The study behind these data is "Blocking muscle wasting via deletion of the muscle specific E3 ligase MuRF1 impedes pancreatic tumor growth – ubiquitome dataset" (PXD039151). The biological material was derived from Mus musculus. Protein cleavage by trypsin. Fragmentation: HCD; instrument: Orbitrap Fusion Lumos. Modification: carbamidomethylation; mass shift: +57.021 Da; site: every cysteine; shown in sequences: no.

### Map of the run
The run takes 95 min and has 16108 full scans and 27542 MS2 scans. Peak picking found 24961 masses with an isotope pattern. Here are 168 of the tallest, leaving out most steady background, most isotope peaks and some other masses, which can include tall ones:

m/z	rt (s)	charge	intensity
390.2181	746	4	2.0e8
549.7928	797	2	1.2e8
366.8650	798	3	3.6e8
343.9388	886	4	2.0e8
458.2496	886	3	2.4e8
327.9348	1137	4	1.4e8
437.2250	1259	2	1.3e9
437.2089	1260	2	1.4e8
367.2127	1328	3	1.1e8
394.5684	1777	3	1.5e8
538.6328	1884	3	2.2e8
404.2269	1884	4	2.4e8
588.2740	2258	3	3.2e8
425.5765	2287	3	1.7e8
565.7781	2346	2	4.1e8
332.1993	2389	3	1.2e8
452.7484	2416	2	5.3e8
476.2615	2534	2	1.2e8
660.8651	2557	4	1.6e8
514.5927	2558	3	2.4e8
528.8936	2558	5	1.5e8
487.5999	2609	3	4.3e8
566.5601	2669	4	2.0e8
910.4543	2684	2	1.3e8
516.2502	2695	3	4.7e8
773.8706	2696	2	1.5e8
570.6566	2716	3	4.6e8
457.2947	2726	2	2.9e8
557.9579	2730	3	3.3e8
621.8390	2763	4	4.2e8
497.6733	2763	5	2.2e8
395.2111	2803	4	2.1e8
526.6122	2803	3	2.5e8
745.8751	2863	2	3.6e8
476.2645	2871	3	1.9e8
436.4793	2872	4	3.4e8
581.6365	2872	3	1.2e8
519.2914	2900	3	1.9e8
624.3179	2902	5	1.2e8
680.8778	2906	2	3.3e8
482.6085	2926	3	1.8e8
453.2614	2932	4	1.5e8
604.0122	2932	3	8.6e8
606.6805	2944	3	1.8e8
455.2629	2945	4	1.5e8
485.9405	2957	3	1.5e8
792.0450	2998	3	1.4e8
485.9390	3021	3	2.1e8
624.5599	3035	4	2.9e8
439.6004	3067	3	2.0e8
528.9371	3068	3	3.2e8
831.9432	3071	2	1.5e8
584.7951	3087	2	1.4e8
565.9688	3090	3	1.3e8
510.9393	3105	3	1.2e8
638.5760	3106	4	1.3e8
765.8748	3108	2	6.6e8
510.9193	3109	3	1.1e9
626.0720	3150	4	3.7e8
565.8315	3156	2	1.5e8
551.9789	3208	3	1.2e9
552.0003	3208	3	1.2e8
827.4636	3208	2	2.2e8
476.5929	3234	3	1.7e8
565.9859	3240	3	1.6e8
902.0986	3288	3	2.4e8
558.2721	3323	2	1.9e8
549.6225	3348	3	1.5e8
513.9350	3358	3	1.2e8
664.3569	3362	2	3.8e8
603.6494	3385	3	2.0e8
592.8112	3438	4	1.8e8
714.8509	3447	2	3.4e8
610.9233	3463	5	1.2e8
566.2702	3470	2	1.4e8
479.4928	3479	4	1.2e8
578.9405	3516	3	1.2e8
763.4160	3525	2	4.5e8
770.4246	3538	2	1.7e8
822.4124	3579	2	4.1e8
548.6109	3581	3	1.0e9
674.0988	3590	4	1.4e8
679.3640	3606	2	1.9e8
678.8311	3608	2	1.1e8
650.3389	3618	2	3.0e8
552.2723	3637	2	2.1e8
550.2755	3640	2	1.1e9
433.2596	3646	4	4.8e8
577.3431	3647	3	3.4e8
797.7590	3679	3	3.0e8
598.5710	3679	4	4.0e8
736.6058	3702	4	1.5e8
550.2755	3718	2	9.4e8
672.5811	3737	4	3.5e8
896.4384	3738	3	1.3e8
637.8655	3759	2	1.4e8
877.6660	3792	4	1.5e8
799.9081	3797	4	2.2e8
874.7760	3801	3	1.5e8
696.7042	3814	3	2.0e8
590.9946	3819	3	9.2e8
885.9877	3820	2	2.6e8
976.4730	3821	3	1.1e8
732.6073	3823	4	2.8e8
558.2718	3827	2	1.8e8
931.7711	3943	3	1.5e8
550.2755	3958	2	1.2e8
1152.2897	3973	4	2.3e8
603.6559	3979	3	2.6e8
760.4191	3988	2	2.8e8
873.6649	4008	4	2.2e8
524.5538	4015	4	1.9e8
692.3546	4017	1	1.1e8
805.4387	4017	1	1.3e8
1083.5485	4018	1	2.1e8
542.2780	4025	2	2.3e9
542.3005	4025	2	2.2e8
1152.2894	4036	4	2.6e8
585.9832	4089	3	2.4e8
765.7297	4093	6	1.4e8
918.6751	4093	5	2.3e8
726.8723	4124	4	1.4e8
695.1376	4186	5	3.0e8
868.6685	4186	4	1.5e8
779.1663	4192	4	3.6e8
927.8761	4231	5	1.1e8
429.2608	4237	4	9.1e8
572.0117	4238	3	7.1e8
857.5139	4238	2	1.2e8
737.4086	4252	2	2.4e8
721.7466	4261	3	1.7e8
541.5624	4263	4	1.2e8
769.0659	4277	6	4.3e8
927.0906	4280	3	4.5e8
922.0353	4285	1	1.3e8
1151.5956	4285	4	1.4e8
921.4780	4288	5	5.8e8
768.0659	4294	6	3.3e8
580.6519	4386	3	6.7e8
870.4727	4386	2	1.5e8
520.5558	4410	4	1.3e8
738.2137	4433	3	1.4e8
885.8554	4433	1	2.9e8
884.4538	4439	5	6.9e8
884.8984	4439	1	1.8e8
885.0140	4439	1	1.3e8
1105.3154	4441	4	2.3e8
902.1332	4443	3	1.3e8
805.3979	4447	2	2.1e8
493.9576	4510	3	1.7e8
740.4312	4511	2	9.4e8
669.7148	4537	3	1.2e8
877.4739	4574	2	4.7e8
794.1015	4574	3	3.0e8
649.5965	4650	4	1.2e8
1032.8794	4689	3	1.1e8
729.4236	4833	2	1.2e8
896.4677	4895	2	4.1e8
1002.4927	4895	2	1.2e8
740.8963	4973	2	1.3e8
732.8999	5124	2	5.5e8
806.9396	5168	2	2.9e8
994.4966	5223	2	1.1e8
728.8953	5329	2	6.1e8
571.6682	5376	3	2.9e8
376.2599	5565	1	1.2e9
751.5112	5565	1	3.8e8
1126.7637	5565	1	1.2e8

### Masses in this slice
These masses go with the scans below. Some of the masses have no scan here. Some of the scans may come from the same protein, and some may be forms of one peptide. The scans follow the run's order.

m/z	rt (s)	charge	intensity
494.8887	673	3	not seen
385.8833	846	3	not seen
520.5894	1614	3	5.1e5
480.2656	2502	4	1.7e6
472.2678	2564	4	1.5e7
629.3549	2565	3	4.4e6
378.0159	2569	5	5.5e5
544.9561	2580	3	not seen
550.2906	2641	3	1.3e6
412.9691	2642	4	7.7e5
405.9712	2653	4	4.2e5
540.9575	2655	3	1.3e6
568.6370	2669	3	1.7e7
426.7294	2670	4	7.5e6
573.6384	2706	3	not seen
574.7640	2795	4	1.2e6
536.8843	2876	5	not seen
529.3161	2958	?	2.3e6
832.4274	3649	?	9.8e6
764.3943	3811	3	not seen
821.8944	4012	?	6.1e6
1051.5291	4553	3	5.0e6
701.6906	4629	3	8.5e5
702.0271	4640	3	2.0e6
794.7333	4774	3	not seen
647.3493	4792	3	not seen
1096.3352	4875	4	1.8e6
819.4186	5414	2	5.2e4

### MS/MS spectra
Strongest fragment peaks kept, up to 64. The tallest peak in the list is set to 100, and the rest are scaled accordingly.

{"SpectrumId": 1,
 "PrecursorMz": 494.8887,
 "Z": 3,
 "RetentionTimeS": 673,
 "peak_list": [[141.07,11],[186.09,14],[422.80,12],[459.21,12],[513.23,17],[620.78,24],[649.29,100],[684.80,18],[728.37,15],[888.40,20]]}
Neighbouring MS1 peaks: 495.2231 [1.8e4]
Rank 1: GGAGGGTHCSSPQGPR 0.90
Source protein: START domain-containing protein 10 (Stard10, Q66JR2)
Annotation:
| m/z | ion |
|---|---|
| 728.37 | y(7)+ |
| 888.40 | y(8)+ +C |
| 513.23 | y(9)++ +H |
| 620.78 | y(12)++ +GGT |
| 649.29 | y(13)++ +G |
| 684.80 | y(14)++ +A |
| 186.09 | b(3)+ +GGA |

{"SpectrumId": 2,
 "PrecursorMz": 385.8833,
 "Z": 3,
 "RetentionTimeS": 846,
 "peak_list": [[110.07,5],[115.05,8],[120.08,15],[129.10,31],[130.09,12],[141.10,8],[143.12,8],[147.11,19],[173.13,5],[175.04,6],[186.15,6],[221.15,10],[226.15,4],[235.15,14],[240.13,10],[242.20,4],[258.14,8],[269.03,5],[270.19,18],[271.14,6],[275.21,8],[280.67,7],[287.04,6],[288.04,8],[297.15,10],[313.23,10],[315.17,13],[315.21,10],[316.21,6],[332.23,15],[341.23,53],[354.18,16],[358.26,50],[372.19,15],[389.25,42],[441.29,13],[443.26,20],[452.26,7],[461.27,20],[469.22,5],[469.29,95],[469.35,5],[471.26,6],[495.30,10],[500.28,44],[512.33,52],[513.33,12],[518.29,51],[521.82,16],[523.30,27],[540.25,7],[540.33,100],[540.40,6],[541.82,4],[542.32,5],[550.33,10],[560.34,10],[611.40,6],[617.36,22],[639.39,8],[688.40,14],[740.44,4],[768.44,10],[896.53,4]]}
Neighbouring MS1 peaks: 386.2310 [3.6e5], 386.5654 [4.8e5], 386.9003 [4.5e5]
Rank 1: unassigned

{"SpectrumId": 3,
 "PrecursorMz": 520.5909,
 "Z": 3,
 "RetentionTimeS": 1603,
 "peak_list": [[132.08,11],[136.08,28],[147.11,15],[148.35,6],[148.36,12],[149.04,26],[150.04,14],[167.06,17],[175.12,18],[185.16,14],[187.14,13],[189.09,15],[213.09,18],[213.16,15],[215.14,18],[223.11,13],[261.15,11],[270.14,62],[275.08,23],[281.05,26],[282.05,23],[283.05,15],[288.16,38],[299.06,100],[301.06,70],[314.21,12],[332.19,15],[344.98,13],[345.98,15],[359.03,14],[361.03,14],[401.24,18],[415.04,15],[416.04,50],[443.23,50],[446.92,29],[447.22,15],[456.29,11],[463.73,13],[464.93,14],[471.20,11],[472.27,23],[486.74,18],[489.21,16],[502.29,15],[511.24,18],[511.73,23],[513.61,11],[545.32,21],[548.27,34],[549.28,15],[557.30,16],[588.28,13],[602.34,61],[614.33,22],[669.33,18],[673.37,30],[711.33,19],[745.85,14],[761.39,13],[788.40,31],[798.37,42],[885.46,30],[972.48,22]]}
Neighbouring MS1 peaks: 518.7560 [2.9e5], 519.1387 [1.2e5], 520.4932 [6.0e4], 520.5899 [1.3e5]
Rank 1: NCTIVSPDAGGAK[GG]R 0.99
Source protein: Ribose-phosphate pyrophosphokinase 1 (Prps1, Q9D7G0)
Annotation:
| m/z | ion |
|---|---|
| 175.12 | y(1)+ +R |
| 545.32 | y(4)+ +GAK[GG] |
| 602.34 | y(5)+ +G |
| 673.37 | y(6)+ +A |
| 788.40 | y(7)+ +D |
| 885.46 | y(8)+ +P |
| 443.23 | y(8)++ |
| 972.48 | y(9)+ +S |
| 486.74 | y(9)++ |
| 275.08 | b(2)+ +NC |
| 489.21 | b(4)+ +TI |
| 588.28 | b(5)+ +V |
| 471.20 | b(4)-H2O+ |
| 314.21 | internal TIV |
| 401.24 | internal TIVS |
Apparently also in the isolation window: KTGQAAGFSYTDANK, 3+, precursor 520.26. Ions: y(1)+ 147.11, y(2)+ 261.15, y(3)+ 332.19, y(4)+ 447.22, y(5)+ 548.27, b(7)+ 614.33, y(6)+ 711.33, b(8)+ 761.39

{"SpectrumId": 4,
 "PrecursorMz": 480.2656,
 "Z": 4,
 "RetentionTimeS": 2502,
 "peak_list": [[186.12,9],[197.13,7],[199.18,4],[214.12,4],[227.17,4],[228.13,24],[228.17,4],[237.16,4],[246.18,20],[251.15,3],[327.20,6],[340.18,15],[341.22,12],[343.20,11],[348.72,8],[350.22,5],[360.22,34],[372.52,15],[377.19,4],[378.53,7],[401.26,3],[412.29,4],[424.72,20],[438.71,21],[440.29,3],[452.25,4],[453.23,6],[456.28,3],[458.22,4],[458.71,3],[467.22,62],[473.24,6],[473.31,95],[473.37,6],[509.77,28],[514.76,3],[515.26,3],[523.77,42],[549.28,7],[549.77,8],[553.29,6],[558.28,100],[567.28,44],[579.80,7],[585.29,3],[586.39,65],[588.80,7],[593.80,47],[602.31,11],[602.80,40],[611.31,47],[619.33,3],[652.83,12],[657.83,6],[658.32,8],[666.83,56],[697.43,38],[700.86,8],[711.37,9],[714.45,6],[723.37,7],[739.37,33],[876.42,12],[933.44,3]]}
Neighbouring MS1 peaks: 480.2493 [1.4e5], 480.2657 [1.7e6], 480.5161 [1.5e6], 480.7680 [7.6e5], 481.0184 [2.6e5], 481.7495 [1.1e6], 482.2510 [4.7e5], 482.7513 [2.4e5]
Rank 1: LRNW[Dioxidation]HHGLSAQILNVK 0.80
Source protein: Isoform 5 of LIM domain-binding protein 3 (Ldb3, Q9JKS4-5), if the peptide is right
Annotation:
| m/z | ion |
|---|---|
| 246.18 | y(2)+ +VK |
| 360.22 | y(3)+ +N |
| 473.31 | y(4)+ +L |
| 237.16 | y(4)++ |
| 586.39 | y(5)+ +I |
| 714.45 | y(6)+ +Q |
| 602.31 | b(4)+ |
| 739.37 | b(5)+ +H |
| 876.42 | b(6)+ +H |
| 438.71 | b(6)++ |
| 933.44 | b(7)+ +G |
| 467.22 | b(7)++ |
| 523.77 | b(8)++ +L |
| 567.28 | b(9)++ +S |
| 378.53 | b(9)+++ |
| 602.80 | b(10)++ +A |
| 666.83 | b(11)++ +Q |
| 723.37 | b(12)++ +I |
| 343.20 | y(3)-NH3+ |
| 456.28 | y(4)-NH3+ |
| 697.43 | y(6)-NH3+ |
| 458.22 | b(7)-H2O++ |
| 458.71 | b(7)-NH3++ |
| 514.76 | b(8)-H2O++ |
| 515.26 | b(8)-NH3++ |
| 558.28 | b(9)-H2O++ |
| 593.80 | b(10)-H2O++ |
| 657.83 | b(11)-H2O++ |
| 658.32 | b(11)-NH3++ |
| 711.37 | a(5)+ |
| 186.12 | internal NV-CO |
| 199.18 | internal IL-CO |
| 214.12 | internal NV |
| 227.17 | internal IL |
| 228.13 | internal LN |
| 327.20 | internal LNV |
| 341.22 | internal ILN |
| 440.29 | internal ILNV |

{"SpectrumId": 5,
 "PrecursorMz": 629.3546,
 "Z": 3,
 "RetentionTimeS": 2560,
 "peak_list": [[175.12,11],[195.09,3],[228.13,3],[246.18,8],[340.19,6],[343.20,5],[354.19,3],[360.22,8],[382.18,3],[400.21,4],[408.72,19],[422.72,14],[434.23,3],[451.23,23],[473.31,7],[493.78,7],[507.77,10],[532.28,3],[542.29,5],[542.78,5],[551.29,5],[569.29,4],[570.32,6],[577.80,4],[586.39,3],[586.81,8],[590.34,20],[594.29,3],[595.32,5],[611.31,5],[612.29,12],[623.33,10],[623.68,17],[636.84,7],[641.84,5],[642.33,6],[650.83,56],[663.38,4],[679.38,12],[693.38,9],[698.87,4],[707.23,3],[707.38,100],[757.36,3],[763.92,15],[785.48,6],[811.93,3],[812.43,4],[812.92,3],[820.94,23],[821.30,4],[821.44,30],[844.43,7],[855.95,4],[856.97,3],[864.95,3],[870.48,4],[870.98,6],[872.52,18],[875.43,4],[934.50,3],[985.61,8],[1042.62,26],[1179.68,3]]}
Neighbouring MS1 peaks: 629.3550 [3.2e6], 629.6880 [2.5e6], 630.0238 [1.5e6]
Rank 1: LRNWHHGLSAQILNVK 0.99
Source protein: Isoform 5 of LIM domain-binding protein 3 (Ldb3, Q9JKS4-5)
Annotation:
| m/z | ion |
|---|---|
| 246.18 | y(2)+ +VK |
| 360.22 | y(3)+ +N |
| 473.31 | y(4)+ +L |
| 586.39 | y(5)+ +I |
| 785.48 | y(7)+ +AQ |
| 872.52 | y(8)+ +S |
| 985.61 | y(9)+ +L |
| 1042.62 | y(10)+ +G |
| 1179.68 | y(11)+ +H |
| 590.34 | y(11)++ |
| 570.32 | b(4)+ |
| 707.38 | b(5)+ +H |
| 354.19 | b(5)++ |
| 844.43 | b(6)+ +H |
| 422.72 | b(6)++ |
| 451.23 | b(7)++ +G |
| 507.77 | b(8)++ +L |
| 551.29 | b(9)++ +S |
| 586.81 | b(10)++ +A |
| 650.83 | b(11)++ +Q |
| 763.92 | b(13)++ +IL |
| 820.94 | b(14)++ +N |
| 870.48 | b(15)++ +V |
| 343.20 | y(3)-NH3+ |
| 577.80 | b(10)-H2O++ |
| 641.84 | b(11)-H2O++ |
| 642.33 | b(11)-NH3++ |
| 698.87 | b(12)-NH3++ |
| 811.93 | b(14)-H2O++ |
| 812.43 | b(14)-NH3++ |
| 679.38 | a(5)+ |
| 623.68 | precursor-NH3+++ |
| 195.09 | internal HG |
| 228.13 | internal LN |
| 821.44 | b(14)++ iso1 |
| 870.98 | b(15)++ iso1 |

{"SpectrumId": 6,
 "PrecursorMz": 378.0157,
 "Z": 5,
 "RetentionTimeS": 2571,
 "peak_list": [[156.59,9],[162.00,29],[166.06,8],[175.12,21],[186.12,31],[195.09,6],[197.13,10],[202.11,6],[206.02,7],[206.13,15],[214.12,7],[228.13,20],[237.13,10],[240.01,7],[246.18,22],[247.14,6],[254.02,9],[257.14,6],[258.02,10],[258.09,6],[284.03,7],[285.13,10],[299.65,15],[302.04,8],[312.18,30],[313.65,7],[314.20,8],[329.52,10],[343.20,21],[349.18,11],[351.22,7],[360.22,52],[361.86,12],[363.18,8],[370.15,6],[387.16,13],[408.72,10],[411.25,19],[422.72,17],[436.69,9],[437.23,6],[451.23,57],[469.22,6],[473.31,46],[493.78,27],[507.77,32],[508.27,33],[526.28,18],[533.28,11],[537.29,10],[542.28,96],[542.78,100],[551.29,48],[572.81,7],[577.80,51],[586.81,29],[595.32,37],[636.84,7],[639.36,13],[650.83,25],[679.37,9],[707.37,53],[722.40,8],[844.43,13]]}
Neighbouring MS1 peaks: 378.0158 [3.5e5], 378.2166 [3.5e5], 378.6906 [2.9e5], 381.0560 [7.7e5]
Same neutral mass as scan 5, at another charge and at about the same time. Shared peaks include that scan's b(7)++, b(8)++, b(9)++, b(10)++, b(11)++, y(2)+, y(3)+ and y(4)+.
Rank 1: LRNWHHGLSAQILNVK 0.99
Source protein: Isoform 5 of LIM domain-binding protein 3 (Ldb3, Q9JKS4-5)
Annotation:
| m/z | ion |
|---|---|
| 246.18 | y(2)+ +VK |
| 360.22 | y(3)+ +N |
| 473.31 | y(4)+ +L |
| 707.37 | b(5)+ |
| 844.43 | b(6)+ +H |
| 422.72 | b(6)++ |
| 451.23 | b(7)++ +G |
| 507.77 | b(8)++ +L |
| 551.29 | b(9)++ +S |
| 586.81 | b(10)++ +A |
| 650.83 | b(11)++ +Q |
| 343.20 | y(3)-NH3+ |
| 542.28 | b(9)-H2O++ |
| 577.80 | b(10)-H2O++ |
| 679.37 | a(5)+ |
| 186.12 | internal NV-CO |
| 195.09 | internal HG |
| 214.12 | internal NV |
| 228.13 | internal LN |
| 508.27 | b(8)++ iso1 |
| 542.78 | b(9)-H2O++ iso1 |

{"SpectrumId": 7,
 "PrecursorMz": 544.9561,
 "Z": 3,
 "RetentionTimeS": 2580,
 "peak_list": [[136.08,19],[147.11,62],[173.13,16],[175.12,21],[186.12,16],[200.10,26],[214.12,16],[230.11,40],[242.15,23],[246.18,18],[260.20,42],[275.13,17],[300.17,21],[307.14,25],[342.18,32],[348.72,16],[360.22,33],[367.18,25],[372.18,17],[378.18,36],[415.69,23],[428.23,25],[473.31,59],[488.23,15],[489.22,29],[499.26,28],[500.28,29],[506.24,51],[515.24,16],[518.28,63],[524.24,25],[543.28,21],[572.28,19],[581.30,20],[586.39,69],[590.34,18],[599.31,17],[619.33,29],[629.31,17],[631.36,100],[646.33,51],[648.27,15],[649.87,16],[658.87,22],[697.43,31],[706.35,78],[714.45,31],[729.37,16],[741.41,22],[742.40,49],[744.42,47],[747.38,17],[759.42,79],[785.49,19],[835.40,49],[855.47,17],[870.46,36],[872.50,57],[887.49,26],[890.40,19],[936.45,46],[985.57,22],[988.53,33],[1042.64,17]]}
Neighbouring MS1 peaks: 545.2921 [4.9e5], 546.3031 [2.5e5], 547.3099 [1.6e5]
Compared with scan 5, the neutral mass is about 253.20 Da lighter. The peaks in common include scan 5's y(2)+, y(3)+, y(4)+, y(5)+, y(7)+, y(10)+ and y(11)++. Shifted by that mass, divided by the ion's charge: that scan's b(11)++ to 524.24 (b(9)++ here).
Rank 1: NW[Oxidation]HHGLSAQILNVK 0.70
Source protein: Isoform 5 of LIM domain-binding protein 3 (Ldb3, Q9JKS4-5), if the peptide is right
Annotation:
| m/z | ion |
|---|---|
| 147.11 | y(1)+ +K |
| 246.18 | y(2)+ +V |
| 360.22 | y(3)+ +N |
| 473.31 | y(4)+ +L |
| 586.39 | y(5)+ +I |
| 714.45 | y(6)+ +Q |
| 785.49 | y(7)+ +A |
| 1042.64 | y(10)+ +GLS |
| 590.34 | y(11)++ +H |
| 658.87 | y(12)++ +H |
| 648.27 | b(5)+ |
| 524.24 | b(9)++ |
| 697.43 | y(6)-NH3+ |
| 649.87 | y(12)-H2O++ |
| 372.18 | b(6)-H2O++ |
| 415.69 | b(7)-H2O++ |
| 515.24 | b(9)-H2O++ |

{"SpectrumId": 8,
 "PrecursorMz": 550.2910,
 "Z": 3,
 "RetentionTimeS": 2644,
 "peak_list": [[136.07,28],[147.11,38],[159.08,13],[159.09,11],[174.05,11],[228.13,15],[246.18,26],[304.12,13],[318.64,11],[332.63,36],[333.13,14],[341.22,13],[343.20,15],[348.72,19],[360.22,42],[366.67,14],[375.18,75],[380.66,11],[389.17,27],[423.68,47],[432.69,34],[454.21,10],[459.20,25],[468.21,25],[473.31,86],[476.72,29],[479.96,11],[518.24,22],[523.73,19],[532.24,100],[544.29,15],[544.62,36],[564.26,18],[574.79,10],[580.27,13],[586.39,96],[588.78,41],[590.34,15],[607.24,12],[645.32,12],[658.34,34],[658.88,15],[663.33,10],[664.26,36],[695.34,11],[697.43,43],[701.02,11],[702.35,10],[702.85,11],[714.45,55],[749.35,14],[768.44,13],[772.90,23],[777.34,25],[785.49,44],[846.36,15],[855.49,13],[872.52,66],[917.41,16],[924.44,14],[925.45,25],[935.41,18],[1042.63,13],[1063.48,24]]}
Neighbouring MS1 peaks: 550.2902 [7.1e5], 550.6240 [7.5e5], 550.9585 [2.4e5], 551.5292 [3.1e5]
Compared with scan 5, this peptide measures about 237.19 Da lighter. Recurring here: that scan's y(2)+, y(3)+, y(4)+, y(5)+, y(7)+, y(8)+, y(10)+ and y(11)++. Shifted by that mass, divided by the ion's charge: that scan's b(6)+ to 607.24 (b(4)+ here), b(6)++ to 304.12 (b(4)++ here), b(7)++ to 332.63 (b(5)++ here), b(8)++ to 389.17 (b(6)++ here), b(9)++ to 432.69 (b(7)++ here).
Rank 1: NW[Dioxidation]HHGLSAQILNVK 0.85
Source protein: Isoform 5 of LIM domain-binding protein 3 (Ldb3, Q9JKS4-5)
Annotation:
| m/z | ion |
|---|---|
| 147.11 | y(1)+ +K |
| 246.18 | y(2)+ +V |
| 360.22 | y(3)+ +N |
| 473.31 | y(4)+ +L |
| 586.39 | y(5)+ +I |
| 714.45 | y(6)+ +Q |
| 785.49 | y(7)+ +A |
| 872.52 | y(8)+ +S |
| 1042.63 | y(10)+ +GL |
| 590.34 | y(11)++ +H |
| 658.88 | y(12)++ +H |
| 607.24 | b(4)+ |
| 304.12 | b(4)++ |
| 664.26 | b(5)+ +G |
| 332.63 | b(5)++ |
| 777.34 | b(6)+ +L |
| 389.17 | b(6)++ |
| 432.69 | b(7)++ +S |
| 935.41 | b(8)+ +A |
| 468.21 | b(8)++ |
| 1063.48 | b(9)+ +Q |
| 532.24 | b(9)++ |
| 588.78 | b(10)++ +I |
| 645.32 | b(11)++ +L |
| 702.35 | b(12)++ +N |
| 343.20 | y(3)-NH3+ |
| 697.43 | y(6)-NH3+ |
| 855.49 | y(8)-NH3+ |
| 380.66 | b(6)-NH3++ |
| 846.36 | b(7)-H2O+ |
| 423.68 | b(7)-H2O++ |
| 917.41 | b(8)-H2O+ |
| 459.20 | b(8)-H2O++ |
| 523.73 | b(9)-NH3++ |
| 580.27 | b(10)-NH3++ |
| 544.29 | precursor-H2O+++ |
| 544.62 | precursor-NH3+++ |
| 159.08 | internal SA |
| 228.13 | internal LN |
| 341.22 | internal ILN |
| 159.09 | imm. W |
| 702.85 | b(12)++ iso1 |

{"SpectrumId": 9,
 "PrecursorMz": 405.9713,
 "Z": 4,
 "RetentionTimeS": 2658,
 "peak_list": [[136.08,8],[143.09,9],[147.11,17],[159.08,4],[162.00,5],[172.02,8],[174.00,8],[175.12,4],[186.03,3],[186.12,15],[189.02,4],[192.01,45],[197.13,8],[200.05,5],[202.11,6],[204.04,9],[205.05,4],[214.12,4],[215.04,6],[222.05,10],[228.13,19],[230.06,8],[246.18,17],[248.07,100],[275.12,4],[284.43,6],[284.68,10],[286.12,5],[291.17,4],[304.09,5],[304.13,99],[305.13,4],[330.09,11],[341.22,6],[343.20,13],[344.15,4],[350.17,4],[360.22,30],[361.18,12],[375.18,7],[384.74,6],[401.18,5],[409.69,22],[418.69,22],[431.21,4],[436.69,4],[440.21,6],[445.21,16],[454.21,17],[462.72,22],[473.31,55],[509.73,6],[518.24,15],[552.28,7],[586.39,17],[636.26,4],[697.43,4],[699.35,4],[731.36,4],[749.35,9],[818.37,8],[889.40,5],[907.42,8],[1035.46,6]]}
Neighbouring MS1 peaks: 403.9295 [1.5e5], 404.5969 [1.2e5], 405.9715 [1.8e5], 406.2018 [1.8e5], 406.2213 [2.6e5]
Against scan 8, this peptide measures about 28.00 Da lighter. The peaks in common include that scan's y(1)+, y(2)+, y(3)+, y(4)+ and y(5)+. Moved by the same mass, divided by the ion's charge: scan 8's b(5)+ to 636.26, b(6)+ to 749.35, b(6)++ to 375.18, b(7)++ to 418.69, b(8)+ to 907.42.
Rank 1: NW[Trp->Kynurenin]HHGLSAQILNVK 0.85
Source protein: Isoform 5 of LIM domain-binding protein 3 (Ldb3, Q9JKS4-5)
Annotation:
| m/z | ion |
|---|---|
| 147.11 | y(1)+ +K |
| 246.18 | y(2)+ +V |
| 360.22 | y(3)+ +N |
| 473.31 | y(4)+ +L |
| 586.39 | y(5)+ +I |
| 636.26 | b(5)+ |
| 749.35 | b(6)+ +L |
| 375.18 | b(6)++ |
| 418.69 | b(7)++ +S |
| 907.42 | b(8)+ +A |
| 454.21 | b(8)++ |
| 1035.46 | b(9)+ +Q |
| 518.24 | b(9)++ |
| 343.20 | y(3)-NH3+ |
| 697.43 | y(6)-NH3+ |
| 384.74 | y(7)-NH3++ |
| 818.37 | b(7)-H2O+ |
| 409.69 | b(7)-H2O++ |
| 889.40 | b(8)-H2O+ |
| 445.21 | b(8)-H2O++ |
| 509.73 | b(9)-NH3++ |
| 341.22 | internal ILN |

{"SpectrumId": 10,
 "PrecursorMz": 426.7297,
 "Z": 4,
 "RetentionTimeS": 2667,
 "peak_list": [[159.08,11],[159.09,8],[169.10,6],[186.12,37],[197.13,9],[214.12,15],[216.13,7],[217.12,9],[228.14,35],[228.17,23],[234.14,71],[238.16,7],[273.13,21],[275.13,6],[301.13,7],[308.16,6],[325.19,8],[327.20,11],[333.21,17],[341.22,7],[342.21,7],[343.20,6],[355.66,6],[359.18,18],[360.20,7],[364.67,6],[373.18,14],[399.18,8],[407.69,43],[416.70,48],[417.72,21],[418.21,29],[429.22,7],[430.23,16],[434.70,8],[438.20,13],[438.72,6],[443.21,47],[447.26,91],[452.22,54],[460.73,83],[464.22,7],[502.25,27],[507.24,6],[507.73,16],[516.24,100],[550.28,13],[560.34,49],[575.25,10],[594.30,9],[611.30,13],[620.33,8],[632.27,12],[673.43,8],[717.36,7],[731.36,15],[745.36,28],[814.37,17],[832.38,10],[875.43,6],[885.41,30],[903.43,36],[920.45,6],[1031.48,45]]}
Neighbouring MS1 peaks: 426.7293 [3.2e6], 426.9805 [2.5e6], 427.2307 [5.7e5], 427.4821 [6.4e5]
Rank 1: NWHHGLSAQILNVKS 0.99
Source protein: Isoform 5 of LIM domain-binding protein 3 (Ldb3, Q9JKS4-5)
Annotation:
| m/z | ion |
|---|---|
| 234.14 | y(2)+ +KS |
| 333.21 | y(3)+ +V |
| 447.26 | y(4)+ +N |
| 560.34 | y(5)+ +L |
| 673.43 | y(6)+ +I |
| 301.13 | b(2)+ +NW |
| 575.25 | b(4)+ +HH |
| 632.27 | b(5)+ +G |
| 745.36 | b(6)+ +L |
| 373.18 | b(6)++ |
| 832.38 | b(7)+ +S |
| 416.70 | b(7)++ |
| 903.43 | b(8)+ +A |
| 452.22 | b(8)++ |
| 1031.48 | b(9)+ +Q |
| 516.24 | b(9)++ |
| 216.13 | y(2)-H2O+ |
| 217.12 | y(2)-NH3+ |
| 430.23 | y(4)-NH3+ |
| 364.67 | b(6)-NH3++ |
| 814.37 | b(7)-H2O+ |
| 407.69 | b(7)-H2O++ |
| 885.41 | b(8)-H2O+ |
| 443.21 | b(8)-H2O++ |
| 507.24 | b(9)-H2O++ |
| 507.73 | b(9)-NH3++ |
| 620.33 | b(11)-H2O++ |
| 273.13 | a(2)+ |
| 717.36 | a(6)+ |
| 875.43 | a(8)+ |
| 159.08 | internal SA |
| 186.12 | internal NV-CO |
| 214.12 | internal NV |
| 228.14 | internal LN |
| 228.17 | internal VK |
| 275.13 | internal HH |
| 327.20 | internal LNV |
| 341.22 | internal ILN |
| 342.21 | internal NVK |
| 159.09 | imm. W |

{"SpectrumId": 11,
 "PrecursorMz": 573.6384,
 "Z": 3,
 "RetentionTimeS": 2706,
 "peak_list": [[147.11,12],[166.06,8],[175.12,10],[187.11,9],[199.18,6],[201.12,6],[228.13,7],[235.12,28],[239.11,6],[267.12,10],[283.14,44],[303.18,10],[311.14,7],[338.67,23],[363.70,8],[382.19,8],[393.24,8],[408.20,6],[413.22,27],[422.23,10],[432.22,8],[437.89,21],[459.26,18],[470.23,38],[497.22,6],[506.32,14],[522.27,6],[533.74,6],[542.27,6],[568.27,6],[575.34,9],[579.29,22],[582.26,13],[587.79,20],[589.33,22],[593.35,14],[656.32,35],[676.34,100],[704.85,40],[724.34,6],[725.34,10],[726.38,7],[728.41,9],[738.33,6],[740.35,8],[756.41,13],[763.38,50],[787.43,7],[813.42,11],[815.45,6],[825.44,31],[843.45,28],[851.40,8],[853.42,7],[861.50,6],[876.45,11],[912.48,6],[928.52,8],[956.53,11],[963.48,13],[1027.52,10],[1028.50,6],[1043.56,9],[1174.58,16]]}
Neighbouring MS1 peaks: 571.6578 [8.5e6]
Rank 1: RHVISYSLSPFEQR 0.99
Source protein: Cytochrome b-c1 complex subunit 8 (Uqcrq, Q9CQ69)
Annotation:
| m/z | ion |
|---|---|
| 175.12 | y(1)+ +R |
| 303.18 | y(2)+ +Q |
| 432.22 | y(3)+ +E |
| 579.29 | y(4)+ +F |
| 676.34 | y(5)+ +P |
| 338.67 | y(5)++ |
| 763.38 | y(6)+ +S |
| 382.19 | y(6)++ |
| 876.45 | y(7)+ +L |
| 963.48 | y(8)+ +S |
| 393.24 | b(3)+ +RHV |
| 506.32 | b(4)+ +I |
| 593.35 | b(5)+ +S |
| 756.41 | b(6)+ +Y |
| 843.45 | b(7)+ +S |
| 422.23 | b(7)++ |
| 956.53 | b(8)+ +L |
| 1043.56 | b(9)+ +S |
| 704.85 | y(12)-NH3++ |
| 575.34 | b(5)-H2O+ |
| 825.44 | b(7)-H2O+ |
| 413.22 | b(7)-H2O++ |
| 815.45 | a(7)+ |
| 201.12 | internal IS |

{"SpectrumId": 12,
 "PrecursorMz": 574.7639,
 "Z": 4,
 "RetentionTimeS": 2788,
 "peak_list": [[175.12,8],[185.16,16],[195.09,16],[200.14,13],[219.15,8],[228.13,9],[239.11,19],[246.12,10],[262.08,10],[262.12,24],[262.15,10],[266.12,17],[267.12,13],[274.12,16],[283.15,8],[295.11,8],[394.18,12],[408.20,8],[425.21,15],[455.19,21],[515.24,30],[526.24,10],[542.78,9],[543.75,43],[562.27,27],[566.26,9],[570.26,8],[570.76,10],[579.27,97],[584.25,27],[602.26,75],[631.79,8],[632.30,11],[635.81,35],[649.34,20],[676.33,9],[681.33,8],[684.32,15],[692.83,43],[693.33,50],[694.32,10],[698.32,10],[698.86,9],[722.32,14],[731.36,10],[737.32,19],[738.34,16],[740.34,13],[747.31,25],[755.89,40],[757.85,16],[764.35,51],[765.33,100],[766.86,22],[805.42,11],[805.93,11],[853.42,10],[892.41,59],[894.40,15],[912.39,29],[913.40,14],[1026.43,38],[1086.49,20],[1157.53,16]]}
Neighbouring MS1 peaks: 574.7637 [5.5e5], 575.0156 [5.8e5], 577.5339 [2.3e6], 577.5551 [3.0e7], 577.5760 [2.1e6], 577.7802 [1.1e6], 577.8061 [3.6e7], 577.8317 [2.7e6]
Rank 1: HTTDFYFNIAGHQAMHYSR 0.99
Source protein: Laforin (Epm2a, Q9WUA5)
Annotation:
| m/z | ion |
|---|---|
| 175.12 | y(1)+ +R |
| 262.15 | y(2)+ +S |
| 425.21 | y(3)+ +Y |
| 562.27 | y(4)+ +H |
| 764.35 | y(6)+ +AM |
| 892.41 | y(7)+ +Q |
| 515.24 | y(8)++ +H |
| 1086.49 | y(9)+ +G |
| 543.75 | y(9)++ |
| 1157.53 | y(10)+ +A |
| 579.27 | y(10)++ |
| 635.81 | y(11)++ +I |
| 692.83 | y(12)++ +N |
| 239.11 | b(2)+ +HT |
| 455.19 | b(4)+ +TD |
| 602.26 | b(5)+ +F |
| 765.33 | b(6)+ +Y |
| 912.39 | b(7)+ +F |
| 1026.43 | b(8)+ +N |
| 570.26 | b(9)++ +I |
| 570.76 | y(10)-NH3++ |
| 684.32 | y(12)-NH3++ |
| 584.25 | b(5)-H2O+ |
| 747.31 | b(6)-H2O+ |
| 757.85 | b(13)-H2O++ |
| 737.32 | a(6)+ |
| 195.09 | internal GH |
| 200.14 | internal NI-CO |
| 228.13 | internal NI |
| 262.12 | internal FN |
| 266.12 | internal HQ |
| 394.18 | internal AGHQ |
| 693.33 | y(12)++ iso1 |

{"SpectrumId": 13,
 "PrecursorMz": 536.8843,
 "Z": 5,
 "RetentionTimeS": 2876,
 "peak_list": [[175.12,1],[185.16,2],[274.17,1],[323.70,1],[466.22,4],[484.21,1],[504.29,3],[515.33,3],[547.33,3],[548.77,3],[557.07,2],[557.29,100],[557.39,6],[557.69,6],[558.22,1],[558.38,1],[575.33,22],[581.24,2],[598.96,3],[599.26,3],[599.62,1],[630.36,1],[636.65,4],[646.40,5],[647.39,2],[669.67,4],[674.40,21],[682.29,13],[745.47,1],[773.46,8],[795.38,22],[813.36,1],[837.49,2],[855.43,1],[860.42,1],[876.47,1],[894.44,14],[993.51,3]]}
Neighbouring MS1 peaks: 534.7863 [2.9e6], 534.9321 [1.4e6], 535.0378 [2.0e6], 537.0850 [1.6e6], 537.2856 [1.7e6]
Rank 1: TRVFAVVITDGRHDPRDDDLNLR 0.90
Source protein: Collagen alpha-2(VI) chain (Col6a2, Q02788)
Annotation:
| m/z | ion |
|---|---|
| 175.12 | y(1)+ +R |
| 515.33 | y(4)+ +LNL |
| 630.36 | y(5)+ +D |
| 860.42 | y(7)+ +DD |
| 557.29 | y(9)++ +PR |
| 598.96 | y(15)+++ |
| 636.65 | y(16)+++ +I |
| 669.67 | y(17)+++ +V |
| 504.29 | b(4)+ |
| 575.33 | b(5)+ +A |
| 674.40 | b(6)+ +V |
| 773.46 | b(7)+ +V |
| 548.77 | y(9)-NH3++ |
| 547.33 | a(5)+ |
| 646.40 | a(6)+ |
| 745.47 | a(7)+ |
| 466.22 | internal DGRH |
| 484.21 | internal DPRD |

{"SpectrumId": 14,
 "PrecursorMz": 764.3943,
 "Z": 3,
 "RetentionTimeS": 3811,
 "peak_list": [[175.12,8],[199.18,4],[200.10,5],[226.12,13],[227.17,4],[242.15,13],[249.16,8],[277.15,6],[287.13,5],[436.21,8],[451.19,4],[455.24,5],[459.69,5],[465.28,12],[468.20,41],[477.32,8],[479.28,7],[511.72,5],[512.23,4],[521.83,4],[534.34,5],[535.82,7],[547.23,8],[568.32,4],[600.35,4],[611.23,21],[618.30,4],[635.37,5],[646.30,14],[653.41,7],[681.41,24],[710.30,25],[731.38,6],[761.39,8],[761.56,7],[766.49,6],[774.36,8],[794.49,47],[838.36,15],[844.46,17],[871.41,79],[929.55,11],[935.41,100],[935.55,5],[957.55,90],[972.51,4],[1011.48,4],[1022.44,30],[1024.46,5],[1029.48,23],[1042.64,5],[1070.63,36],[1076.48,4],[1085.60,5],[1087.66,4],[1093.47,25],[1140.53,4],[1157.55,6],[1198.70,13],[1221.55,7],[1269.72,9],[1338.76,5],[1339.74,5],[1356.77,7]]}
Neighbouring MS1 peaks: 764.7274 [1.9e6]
Rank 1: LLLHGFIYLQASPQVCM[Oxidation]ER 0.99
Source protein: Deoxyguanosine kinase, mitochondrial (Dguok, Q9QX60)
Annotation:
| m/z | ion |
|---|---|
| 175.12 | y(1)+ +R |
| 451.19 | y(3)+ +M[Oxidation]E |
| 611.23 | y(4)+ +C |
| 710.30 | y(5)+ +V |
| 838.36 | y(6)+ +Q |
| 935.41 | y(7)+ +P |
| 468.20 | y(7)++ |
| 1022.44 | y(8)+ +S |
| 511.72 | y(8)++ |
| 1093.47 | y(9)+ +A |
| 1221.55 | y(10)+ +Q |
| 227.17 | b(2)+ +LL |
| 477.32 | b(4)+ +LH |
| 534.34 | b(5)+ +G |
| 681.41 | b(6)+ +F |
| 794.49 | b(7)+ +I |
| 957.55 | b(8)+ +Y |
| 479.28 | b(8)++ |
| 1070.63 | b(9)+ +L |
| 535.82 | b(9)++ |
| 1198.70 | b(10)+ +Q |
| 1269.72 | b(11)+ +A |
| 635.37 | b(11)++ |
| 1356.77 | b(12)+ +S |
| 287.13 | y(2)-NH3+ |
| 547.23 | y(4)-CH4SO+ |
| 646.30 | y(5)-CH4SO+ |
| 871.41 | y(7)-CH4SO+ |
| 436.21 | y(7)-CH4SO++ |
| 459.69 | y(7)-NH3++ |
| 1029.48 | y(9)-CH4SO+ |
| 1338.76 | b(12)-H2O+ |
| 1339.74 | b(12)-NH3+ |
| 199.18 | a(2)+ |
| 653.41 | a(6)+ |
| 766.49 | a(7)+ |
| 929.55 | a(8)+ |
| 1042.64 | a(9)+ |
| 200.10 | internal QA |
| 226.12 | internal PQ |
| 242.15 | internal LQ |
| 249.16 | internal IY-CO |
| 277.15 | internal IY |
| 455.24 | internal LHGF |

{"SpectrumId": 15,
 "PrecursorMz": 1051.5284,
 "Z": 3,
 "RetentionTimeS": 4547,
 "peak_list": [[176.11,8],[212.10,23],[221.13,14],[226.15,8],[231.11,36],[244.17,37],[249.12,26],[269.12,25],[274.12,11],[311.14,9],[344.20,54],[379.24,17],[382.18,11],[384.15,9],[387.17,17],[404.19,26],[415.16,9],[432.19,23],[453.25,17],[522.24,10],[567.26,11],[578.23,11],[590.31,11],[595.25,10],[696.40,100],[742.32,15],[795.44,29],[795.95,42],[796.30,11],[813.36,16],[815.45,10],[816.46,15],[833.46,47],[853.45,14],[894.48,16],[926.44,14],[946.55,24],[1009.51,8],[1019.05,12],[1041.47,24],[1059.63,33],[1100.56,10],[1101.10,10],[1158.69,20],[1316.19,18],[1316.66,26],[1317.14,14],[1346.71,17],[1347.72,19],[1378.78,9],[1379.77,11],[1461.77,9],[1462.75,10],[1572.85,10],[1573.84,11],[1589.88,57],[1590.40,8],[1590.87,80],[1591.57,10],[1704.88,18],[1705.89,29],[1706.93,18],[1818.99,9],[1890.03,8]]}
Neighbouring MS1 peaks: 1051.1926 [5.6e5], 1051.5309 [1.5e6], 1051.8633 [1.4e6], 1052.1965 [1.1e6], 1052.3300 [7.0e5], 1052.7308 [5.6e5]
Rank 1: FTLCPNGYYFAIDPN[Deamidated]GYVLLHPNLQPK 0.80
Source protein: Voltage-dependent calcium channel subunit alpha-2/delta-1 (Cacna2d1, O08532), if the peptide is right
Annotation:
| m/z | ion |
|---|---|
| 244.17 | y(2)+ +PK |
| 696.40 | y(6)+ |
| 833.46 | y(7)+ +H |
| 946.55 | y(8)+ +L |
| 1059.63 | y(9)+ +L |
| 1158.69 | y(10)+ +V |
| 1378.78 | y(12)+ +GY |
| 1590.87 | y(14)+ +PN[Deamidated] |
| 795.95 | y(14)++ |
| 1705.89 | y(15)+ +D |
| 853.45 | y(15)++ |
| 1818.99 | y(16)+ +I |
| 1890.03 | y(17)+ +A |
| 1019.05 | y(18)++ +F |
| 1100.56 | y(19)++ +Y |
| 249.12 | b(2)+ +FT |
| 522.24 | b(4)+ +LC |
| 226.15 | y(2)-H2O+ |
| 1573.84 | y(14)-NH3+ |
| 231.11 | b(2)-H2O+ |
| 344.20 | b(3)-H2O+ |
| 221.13 | a(2)+ |
| 212.10 | internal PN |
| 269.12 | internal PNG |
| 274.12 | internal LC |
| 311.14 | internal YF |
| 382.18 | internal YFA |
| 384.15 | internal GYY |
| 432.19 | internal PNGY |
| 453.25 | internal PNLQ |
| 595.25 | internal PNGYY |
| 742.32 | internal PNGYYF |

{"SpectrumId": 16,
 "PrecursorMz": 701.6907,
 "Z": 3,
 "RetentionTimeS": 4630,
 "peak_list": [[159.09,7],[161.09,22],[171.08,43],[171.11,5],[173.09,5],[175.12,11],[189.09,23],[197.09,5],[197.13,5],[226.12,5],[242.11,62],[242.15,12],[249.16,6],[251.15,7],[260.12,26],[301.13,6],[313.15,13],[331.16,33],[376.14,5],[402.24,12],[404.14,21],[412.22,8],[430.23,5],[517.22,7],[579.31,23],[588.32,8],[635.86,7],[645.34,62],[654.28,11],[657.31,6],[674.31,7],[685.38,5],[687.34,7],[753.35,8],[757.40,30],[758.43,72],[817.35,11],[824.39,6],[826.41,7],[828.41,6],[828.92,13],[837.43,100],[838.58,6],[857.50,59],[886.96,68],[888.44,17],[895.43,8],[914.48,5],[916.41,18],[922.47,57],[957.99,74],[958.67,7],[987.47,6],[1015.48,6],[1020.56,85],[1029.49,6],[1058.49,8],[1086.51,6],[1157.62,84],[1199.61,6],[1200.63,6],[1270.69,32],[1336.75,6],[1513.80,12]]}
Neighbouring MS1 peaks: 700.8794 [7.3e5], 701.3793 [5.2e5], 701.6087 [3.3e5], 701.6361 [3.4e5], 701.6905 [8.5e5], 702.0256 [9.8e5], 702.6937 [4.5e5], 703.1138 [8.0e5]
Rank 1: STAAVCGWLHYVIGWNLR 0.99
Source protein: Laforin (Epm2a, Q9WUA5)
Annotation:
| m/z | ion |
|---|---|
| 175.12 | y(1)+ +R |
| 402.24 | y(3)+ +NL |
| 588.32 | y(4)+ +W |
| 645.34 | y(5)+ +G |
| 758.43 | y(6)+ +I |
| 857.50 | y(7)+ +V |
| 1020.56 | y(8)+ +Y |
| 1157.62 | y(9)+ +H |
| 579.31 | y(9)++ |
| 1270.69 | y(10)+ +L |
| 635.86 | y(10)++ |
| 1513.80 | y(12)+ +GW |
| 757.40 | y(12)++ |
| 837.43 | y(13)++ +C |
| 886.96 | y(14)++ +V |
| 922.47 | y(15)++ +A |
| 957.99 | y(16)++ +A |
| 189.09 | b(2)+ +ST |
| 260.12 | b(3)+ +A |
| 331.16 | b(4)+ +A |
| 430.23 | b(5)+ +V |
| 828.92 | y(13)-NH3++ |
| 171.08 | b(2)-H2O+ |
| 242.11 | b(3)-H2O+ |
| 313.15 | b(4)-H2O+ |
| 412.22 | b(5)-H2O+ |
| 161.09 | a(2)+ |
| 171.11 | internal AV |
| 173.09 | internal TA |
| 251.15 | internal LH |
| 301.13 | internal HY |
| 404.14 | internal CGW |
| 517.22 | internal CGWL |
| 159.09 | imm. W |

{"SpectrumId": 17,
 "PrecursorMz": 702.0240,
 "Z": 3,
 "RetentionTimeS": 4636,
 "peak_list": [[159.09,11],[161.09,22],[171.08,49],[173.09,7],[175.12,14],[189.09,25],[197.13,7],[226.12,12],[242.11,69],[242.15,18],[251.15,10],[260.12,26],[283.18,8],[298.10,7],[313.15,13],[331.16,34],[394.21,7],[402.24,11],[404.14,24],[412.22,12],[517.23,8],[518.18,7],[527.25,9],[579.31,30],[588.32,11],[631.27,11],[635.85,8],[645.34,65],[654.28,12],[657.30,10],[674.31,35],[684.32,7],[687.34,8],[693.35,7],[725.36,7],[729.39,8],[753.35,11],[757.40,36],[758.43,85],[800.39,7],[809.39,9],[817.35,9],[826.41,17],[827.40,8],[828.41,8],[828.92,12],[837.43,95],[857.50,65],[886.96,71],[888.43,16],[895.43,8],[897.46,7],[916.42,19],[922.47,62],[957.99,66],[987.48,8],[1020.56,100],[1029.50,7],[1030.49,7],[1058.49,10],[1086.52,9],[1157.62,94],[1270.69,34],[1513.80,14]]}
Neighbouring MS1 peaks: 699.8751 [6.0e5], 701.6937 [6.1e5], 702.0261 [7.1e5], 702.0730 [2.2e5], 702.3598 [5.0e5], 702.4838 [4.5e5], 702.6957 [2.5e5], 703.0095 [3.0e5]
Rank 1: STAAVCGWLHYVIGWNLR picked at isotope +1 0.99
Source protein: Laforin (Epm2a, Q9WUA5)
Annotation:
| m/z | ion |
|---|---|
| 175.12 | y(1)+ +R |
| 402.24 | y(3)+ +NL |
| 588.32 | y(4)+ +W |
| 645.34 | y(5)+ +G |
| 758.43 | y(6)+ +I |
| 857.50 | y(7)+ +V |
| 1020.56 | y(8)+ +Y |
| 1157.62 | y(9)+ +H |
| 579.31 | y(9)++ |
| 1270.69 | y(10)+ +L |
| 635.85 | y(10)++ |
| 1513.80 | y(12)+ +GW |
| 757.40 | y(12)++ |
| 837.43 | y(13)++ +C |
| 886.96 | y(14)++ +V |
| 922.47 | y(15)++ +A |
| 957.99 | y(16)++ +A |
| 189.09 | b(2)+ +ST |
| 260.12 | b(3)+ +A |
| 331.16 | b(4)+ +A |
| 828.92 | y(13)-NH3++ |
| 171.08 | b(2)-H2O+ |
| 242.11 | b(3)-H2O+ |
| 313.15 | b(4)-H2O+ |
| 412.22 | b(5)-H2O+ |
| 161.09 | a(2)+ |
| 173.09 | internal TA |
| 251.15 | internal LH |
| 404.14 | internal CGW |
| 159.09 | imm. W |

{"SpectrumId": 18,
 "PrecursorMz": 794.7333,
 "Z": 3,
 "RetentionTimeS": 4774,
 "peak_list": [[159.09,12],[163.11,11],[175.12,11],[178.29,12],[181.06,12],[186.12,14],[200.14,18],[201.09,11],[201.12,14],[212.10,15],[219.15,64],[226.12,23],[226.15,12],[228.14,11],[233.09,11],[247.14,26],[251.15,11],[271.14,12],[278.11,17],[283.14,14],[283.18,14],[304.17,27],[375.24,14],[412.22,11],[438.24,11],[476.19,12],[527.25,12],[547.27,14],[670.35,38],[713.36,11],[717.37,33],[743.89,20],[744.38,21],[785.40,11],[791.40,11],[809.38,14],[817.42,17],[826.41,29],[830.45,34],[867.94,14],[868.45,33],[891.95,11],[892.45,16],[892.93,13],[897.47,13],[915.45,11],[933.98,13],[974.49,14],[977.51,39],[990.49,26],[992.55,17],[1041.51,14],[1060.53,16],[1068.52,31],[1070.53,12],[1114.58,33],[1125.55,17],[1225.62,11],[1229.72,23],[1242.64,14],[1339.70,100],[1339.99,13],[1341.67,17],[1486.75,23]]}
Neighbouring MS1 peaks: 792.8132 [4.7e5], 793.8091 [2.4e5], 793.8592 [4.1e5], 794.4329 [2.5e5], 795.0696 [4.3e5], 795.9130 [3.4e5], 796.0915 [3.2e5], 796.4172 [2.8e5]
Rank 1: FVGVNMTFFPQHFLGLSGMPR 0.99
Source protein: Cytochrome c oxidase subunit 1 (Mtco1, P00397)
Annotation:
| m/z | ion |
|---|---|
| 175.12 | y(1)+ +R |
| 547.27 | y(5)+ |
| 717.37 | y(7)+ +GL |
| 830.45 | y(8)+ +L |
| 977.51 | y(9)+ +F |
| 1114.58 | y(10)+ +H |
| 1242.64 | y(11)+ +Q |
| 1339.70 | y(12)+ +P |
| 670.35 | y(12)++ |
| 1486.75 | y(13)+ +F |
| 743.89 | y(13)++ |
| 817.42 | y(14)++ +F |
| 867.94 | y(15)++ +T |
| 1068.52 | y(19)++ |
| 247.14 | b(2)+ +FV |
| 304.17 | b(3)+ +G |
| 990.49 | b(18)++ |
| 1225.62 | y(11)-NH3+ |
| 219.15 | a(2)+ |
| 201.12 | internal LS |
| 226.12 | internal PQ |
| 271.14 | internal GVN |

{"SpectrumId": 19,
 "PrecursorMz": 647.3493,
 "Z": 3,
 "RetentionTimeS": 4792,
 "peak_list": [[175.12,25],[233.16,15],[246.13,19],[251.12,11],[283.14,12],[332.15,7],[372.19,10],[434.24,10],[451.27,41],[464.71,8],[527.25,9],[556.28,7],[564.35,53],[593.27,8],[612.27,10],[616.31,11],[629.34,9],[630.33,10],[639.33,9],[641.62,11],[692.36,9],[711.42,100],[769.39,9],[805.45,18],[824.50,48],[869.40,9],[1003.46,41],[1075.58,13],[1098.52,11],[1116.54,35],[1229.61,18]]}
Rank 1: KFYFDSGTGLLFLYLR 0.90
Source protein: Cell surface hyaluronidase (Cemip2, Q5FWI3)
Annotation:
| m/z | ion |
|---|---|
| 175.12 | y(1)+ +R |
| 451.27 | y(3)+ +YL |
| 564.35 | y(4)+ +L |
| 711.42 | y(5)+ +F |
| 824.50 | y(6)+ +L |
| 1003.46 | b(9)+ |
| 1116.54 | b(10)+ +L |
| 1229.61 | b(11)+ +L |
| 434.24 | y(3)-NH3+ |
| 464.71 | b(8)-H2O++ |
| 1098.52 | b(10)-H2O+ |

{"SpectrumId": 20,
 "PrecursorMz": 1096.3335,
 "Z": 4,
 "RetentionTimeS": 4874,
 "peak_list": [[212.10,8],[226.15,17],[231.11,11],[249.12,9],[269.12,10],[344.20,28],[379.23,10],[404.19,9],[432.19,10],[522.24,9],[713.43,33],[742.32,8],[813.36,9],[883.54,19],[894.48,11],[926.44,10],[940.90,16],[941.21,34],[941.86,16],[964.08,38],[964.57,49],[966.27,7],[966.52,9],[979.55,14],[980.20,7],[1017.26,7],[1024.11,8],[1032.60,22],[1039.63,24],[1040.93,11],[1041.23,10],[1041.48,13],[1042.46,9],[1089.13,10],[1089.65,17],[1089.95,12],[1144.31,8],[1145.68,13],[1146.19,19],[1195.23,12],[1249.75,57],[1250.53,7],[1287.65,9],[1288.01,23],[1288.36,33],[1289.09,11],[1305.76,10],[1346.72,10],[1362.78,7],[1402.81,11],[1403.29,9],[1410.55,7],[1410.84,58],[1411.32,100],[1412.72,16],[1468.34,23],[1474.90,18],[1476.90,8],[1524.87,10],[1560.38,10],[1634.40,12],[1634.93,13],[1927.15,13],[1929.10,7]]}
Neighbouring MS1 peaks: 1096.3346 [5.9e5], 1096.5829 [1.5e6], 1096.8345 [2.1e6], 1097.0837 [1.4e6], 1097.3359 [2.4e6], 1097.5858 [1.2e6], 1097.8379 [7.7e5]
Rank 1: FTLCPNGYYFAIDPNGYVLLHPNLQPKPIGVGIPTINLR 0.90
Source protein: Voltage-dependent calcium channel subunit alpha-2/delta-1 (Cacna2d1, O08532)
Annotation:
| m/z | ion |
|---|---|
| 713.43 | y(6)+ |
| 883.54 | y(8)+ +GI |
| 1039.63 | y(10)+ +GV |
| 1249.75 | y(12)+ +PI |
| 1474.90 | y(14)+ +PK |
| 1927.15 | y(18)+ |
| 964.08 | y(18)++ |
| 1032.60 | y(19)++ +H |
| 1089.13 | y(20)++ +L |
| 1145.68 | y(21)++ +L |
| 1195.23 | y(22)++ +V |
| 1410.84 | y(26)++ |
| 1468.34 | y(27)++ +D |
| 1524.87 | y(28)++ +I |
| 1560.38 | y(29)++ +A |
| 249.12 | b(2)+ +FT |
| 522.24 | b(4)+ +LC |
| 964.57 | y(9)-H2O+ |
| 1024.11 | y(19)-NH3++ |
| 231.11 | b(2)-H2O+ |
| 344.20 | b(3)-H2O+ |
| 212.10 | internal PN |
| 226.15 | internal PK |
| 269.12 | internal PNG |
| 432.19 | internal PNGY |
| 742.32 | internal PNGYYF |

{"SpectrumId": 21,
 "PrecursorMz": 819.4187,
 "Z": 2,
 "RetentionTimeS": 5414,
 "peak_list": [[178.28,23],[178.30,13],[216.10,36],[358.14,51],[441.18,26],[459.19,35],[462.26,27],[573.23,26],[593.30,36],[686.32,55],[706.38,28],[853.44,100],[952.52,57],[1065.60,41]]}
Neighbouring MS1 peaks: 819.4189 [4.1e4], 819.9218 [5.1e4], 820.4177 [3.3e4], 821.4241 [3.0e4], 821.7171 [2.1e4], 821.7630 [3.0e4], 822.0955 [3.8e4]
Rank 1: LM[Oxidation]N[Ammonia-loss]TNLVFIMVESK 0.70
Source protein: Voltage-dependent calcium channel subunit alpha-2/delta-1 (Cacna2d1, O08532), if the peptide is right
Annotation:
| m/z | ion |
|---|---|
| 462.26 | y(4)+ |
| 593.30 | y(5)+ +M |
| 706.38 | y(6)+ +I |
| 853.44 | y(7)+ +F |
| 952.52 | y(8)+ +V |
| 1065.60 | y(9)+ +L |
| 358.14 | b(3)+ +LM[Oxidation]N[Ammonia-loss] |
| 459.19 | b(4)+ +T |
| 573.23 | b(5)+ +N |
| 686.32 | b(6)+ +L |
| 441.18 | b(4)-H2O+ |

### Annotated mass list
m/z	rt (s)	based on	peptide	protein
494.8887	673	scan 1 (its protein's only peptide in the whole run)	GGAGGGTHCSSPQGPR	Stard10 (rests on one peptide)
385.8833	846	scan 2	unknown	-
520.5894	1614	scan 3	NCTIVSPDAGGAK[GG]R	Prps1
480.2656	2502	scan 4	LRNW[Dioxidation]HHGLSAQILNVK (uncertain)	Ldb3, if the peptide is right
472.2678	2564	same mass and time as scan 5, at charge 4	LRNWHHGLSAQILNVK	Ldb3
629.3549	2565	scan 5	LRNWHHGLSAQILNVK	Ldb3
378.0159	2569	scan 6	LRNWHHGLSAQILNVK	Ldb3
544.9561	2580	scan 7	NW[Oxidation]HHGLSAQILNVK (uncertain)	Ldb3, if the peptide is right
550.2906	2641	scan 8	NW[Dioxidation]HHGLSAQILNVK	Ldb3
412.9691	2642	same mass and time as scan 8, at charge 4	NW[Dioxidation]HHGLSAQILNVK	Ldb3
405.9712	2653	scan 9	NW[Trp->Kynurenin]HHGLSAQILNVK	Ldb3
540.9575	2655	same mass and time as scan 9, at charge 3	NW[Trp->Kynurenin]HHGLSAQILNVK	Ldb3
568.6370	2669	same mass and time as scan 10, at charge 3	NWHHGLSAQILNVKS	Ldb3
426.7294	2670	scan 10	NWHHGLSAQILNVKS	Ldb3
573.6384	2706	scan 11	RHVISYSLSPFEQR	Uqcrq
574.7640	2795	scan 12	HTTDFYFNIAGHQAMHYSR	Epm2a
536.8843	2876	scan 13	TRVFAVVITDGRHDPRDDDLNLR	Col6a2
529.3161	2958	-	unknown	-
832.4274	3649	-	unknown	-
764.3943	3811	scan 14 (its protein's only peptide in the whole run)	LLLHGFIYLQASPQVCM[Oxidation]ER	Dguok (rests on one peptide)
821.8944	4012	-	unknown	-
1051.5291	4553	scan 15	FTLCPNGYYFAIDPN[Deamidated]GYVLLHPNLQPK (uncertain)	Cacna2d1, if the peptide is right
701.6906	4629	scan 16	STAAVCGWLHYVIGWNLR	Epm2a
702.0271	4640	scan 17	STAAVCGWLHYVIGWNLR picked at isotope +1	Epm2a
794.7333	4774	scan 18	FVGVNMTFFPQHFLGLSGMPR	Mtco1
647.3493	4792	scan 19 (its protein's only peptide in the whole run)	KFYFDSGTGLLFLYLR	Cemip2 (rests on one peptide)
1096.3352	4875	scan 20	FTLCPNGYYFAIDPNGYVLLHPNLQPKPIGVGIPTINLR	Cacna2d1
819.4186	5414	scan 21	LM[Oxidation]N[Ammonia-loss]TNLVFIMVESK (uncertain)	Cacna2d1, if the peptide is right

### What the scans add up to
- Scans 5, 6, 8, 9 and 10: 3 peptides of Isoform 5 of LIM domain-binding protein 3 (Ldb3, Q9JKS4-5). These scans cover residues 311-327 of its 327 residues. Scans 4 and 7 may belong here too.
- Scans 12, 16 and 17: 2 peptides of Laforin (Epm2a, Q9WUA5). These scans cover residues 140-158 and 272-289 of its 330 residues.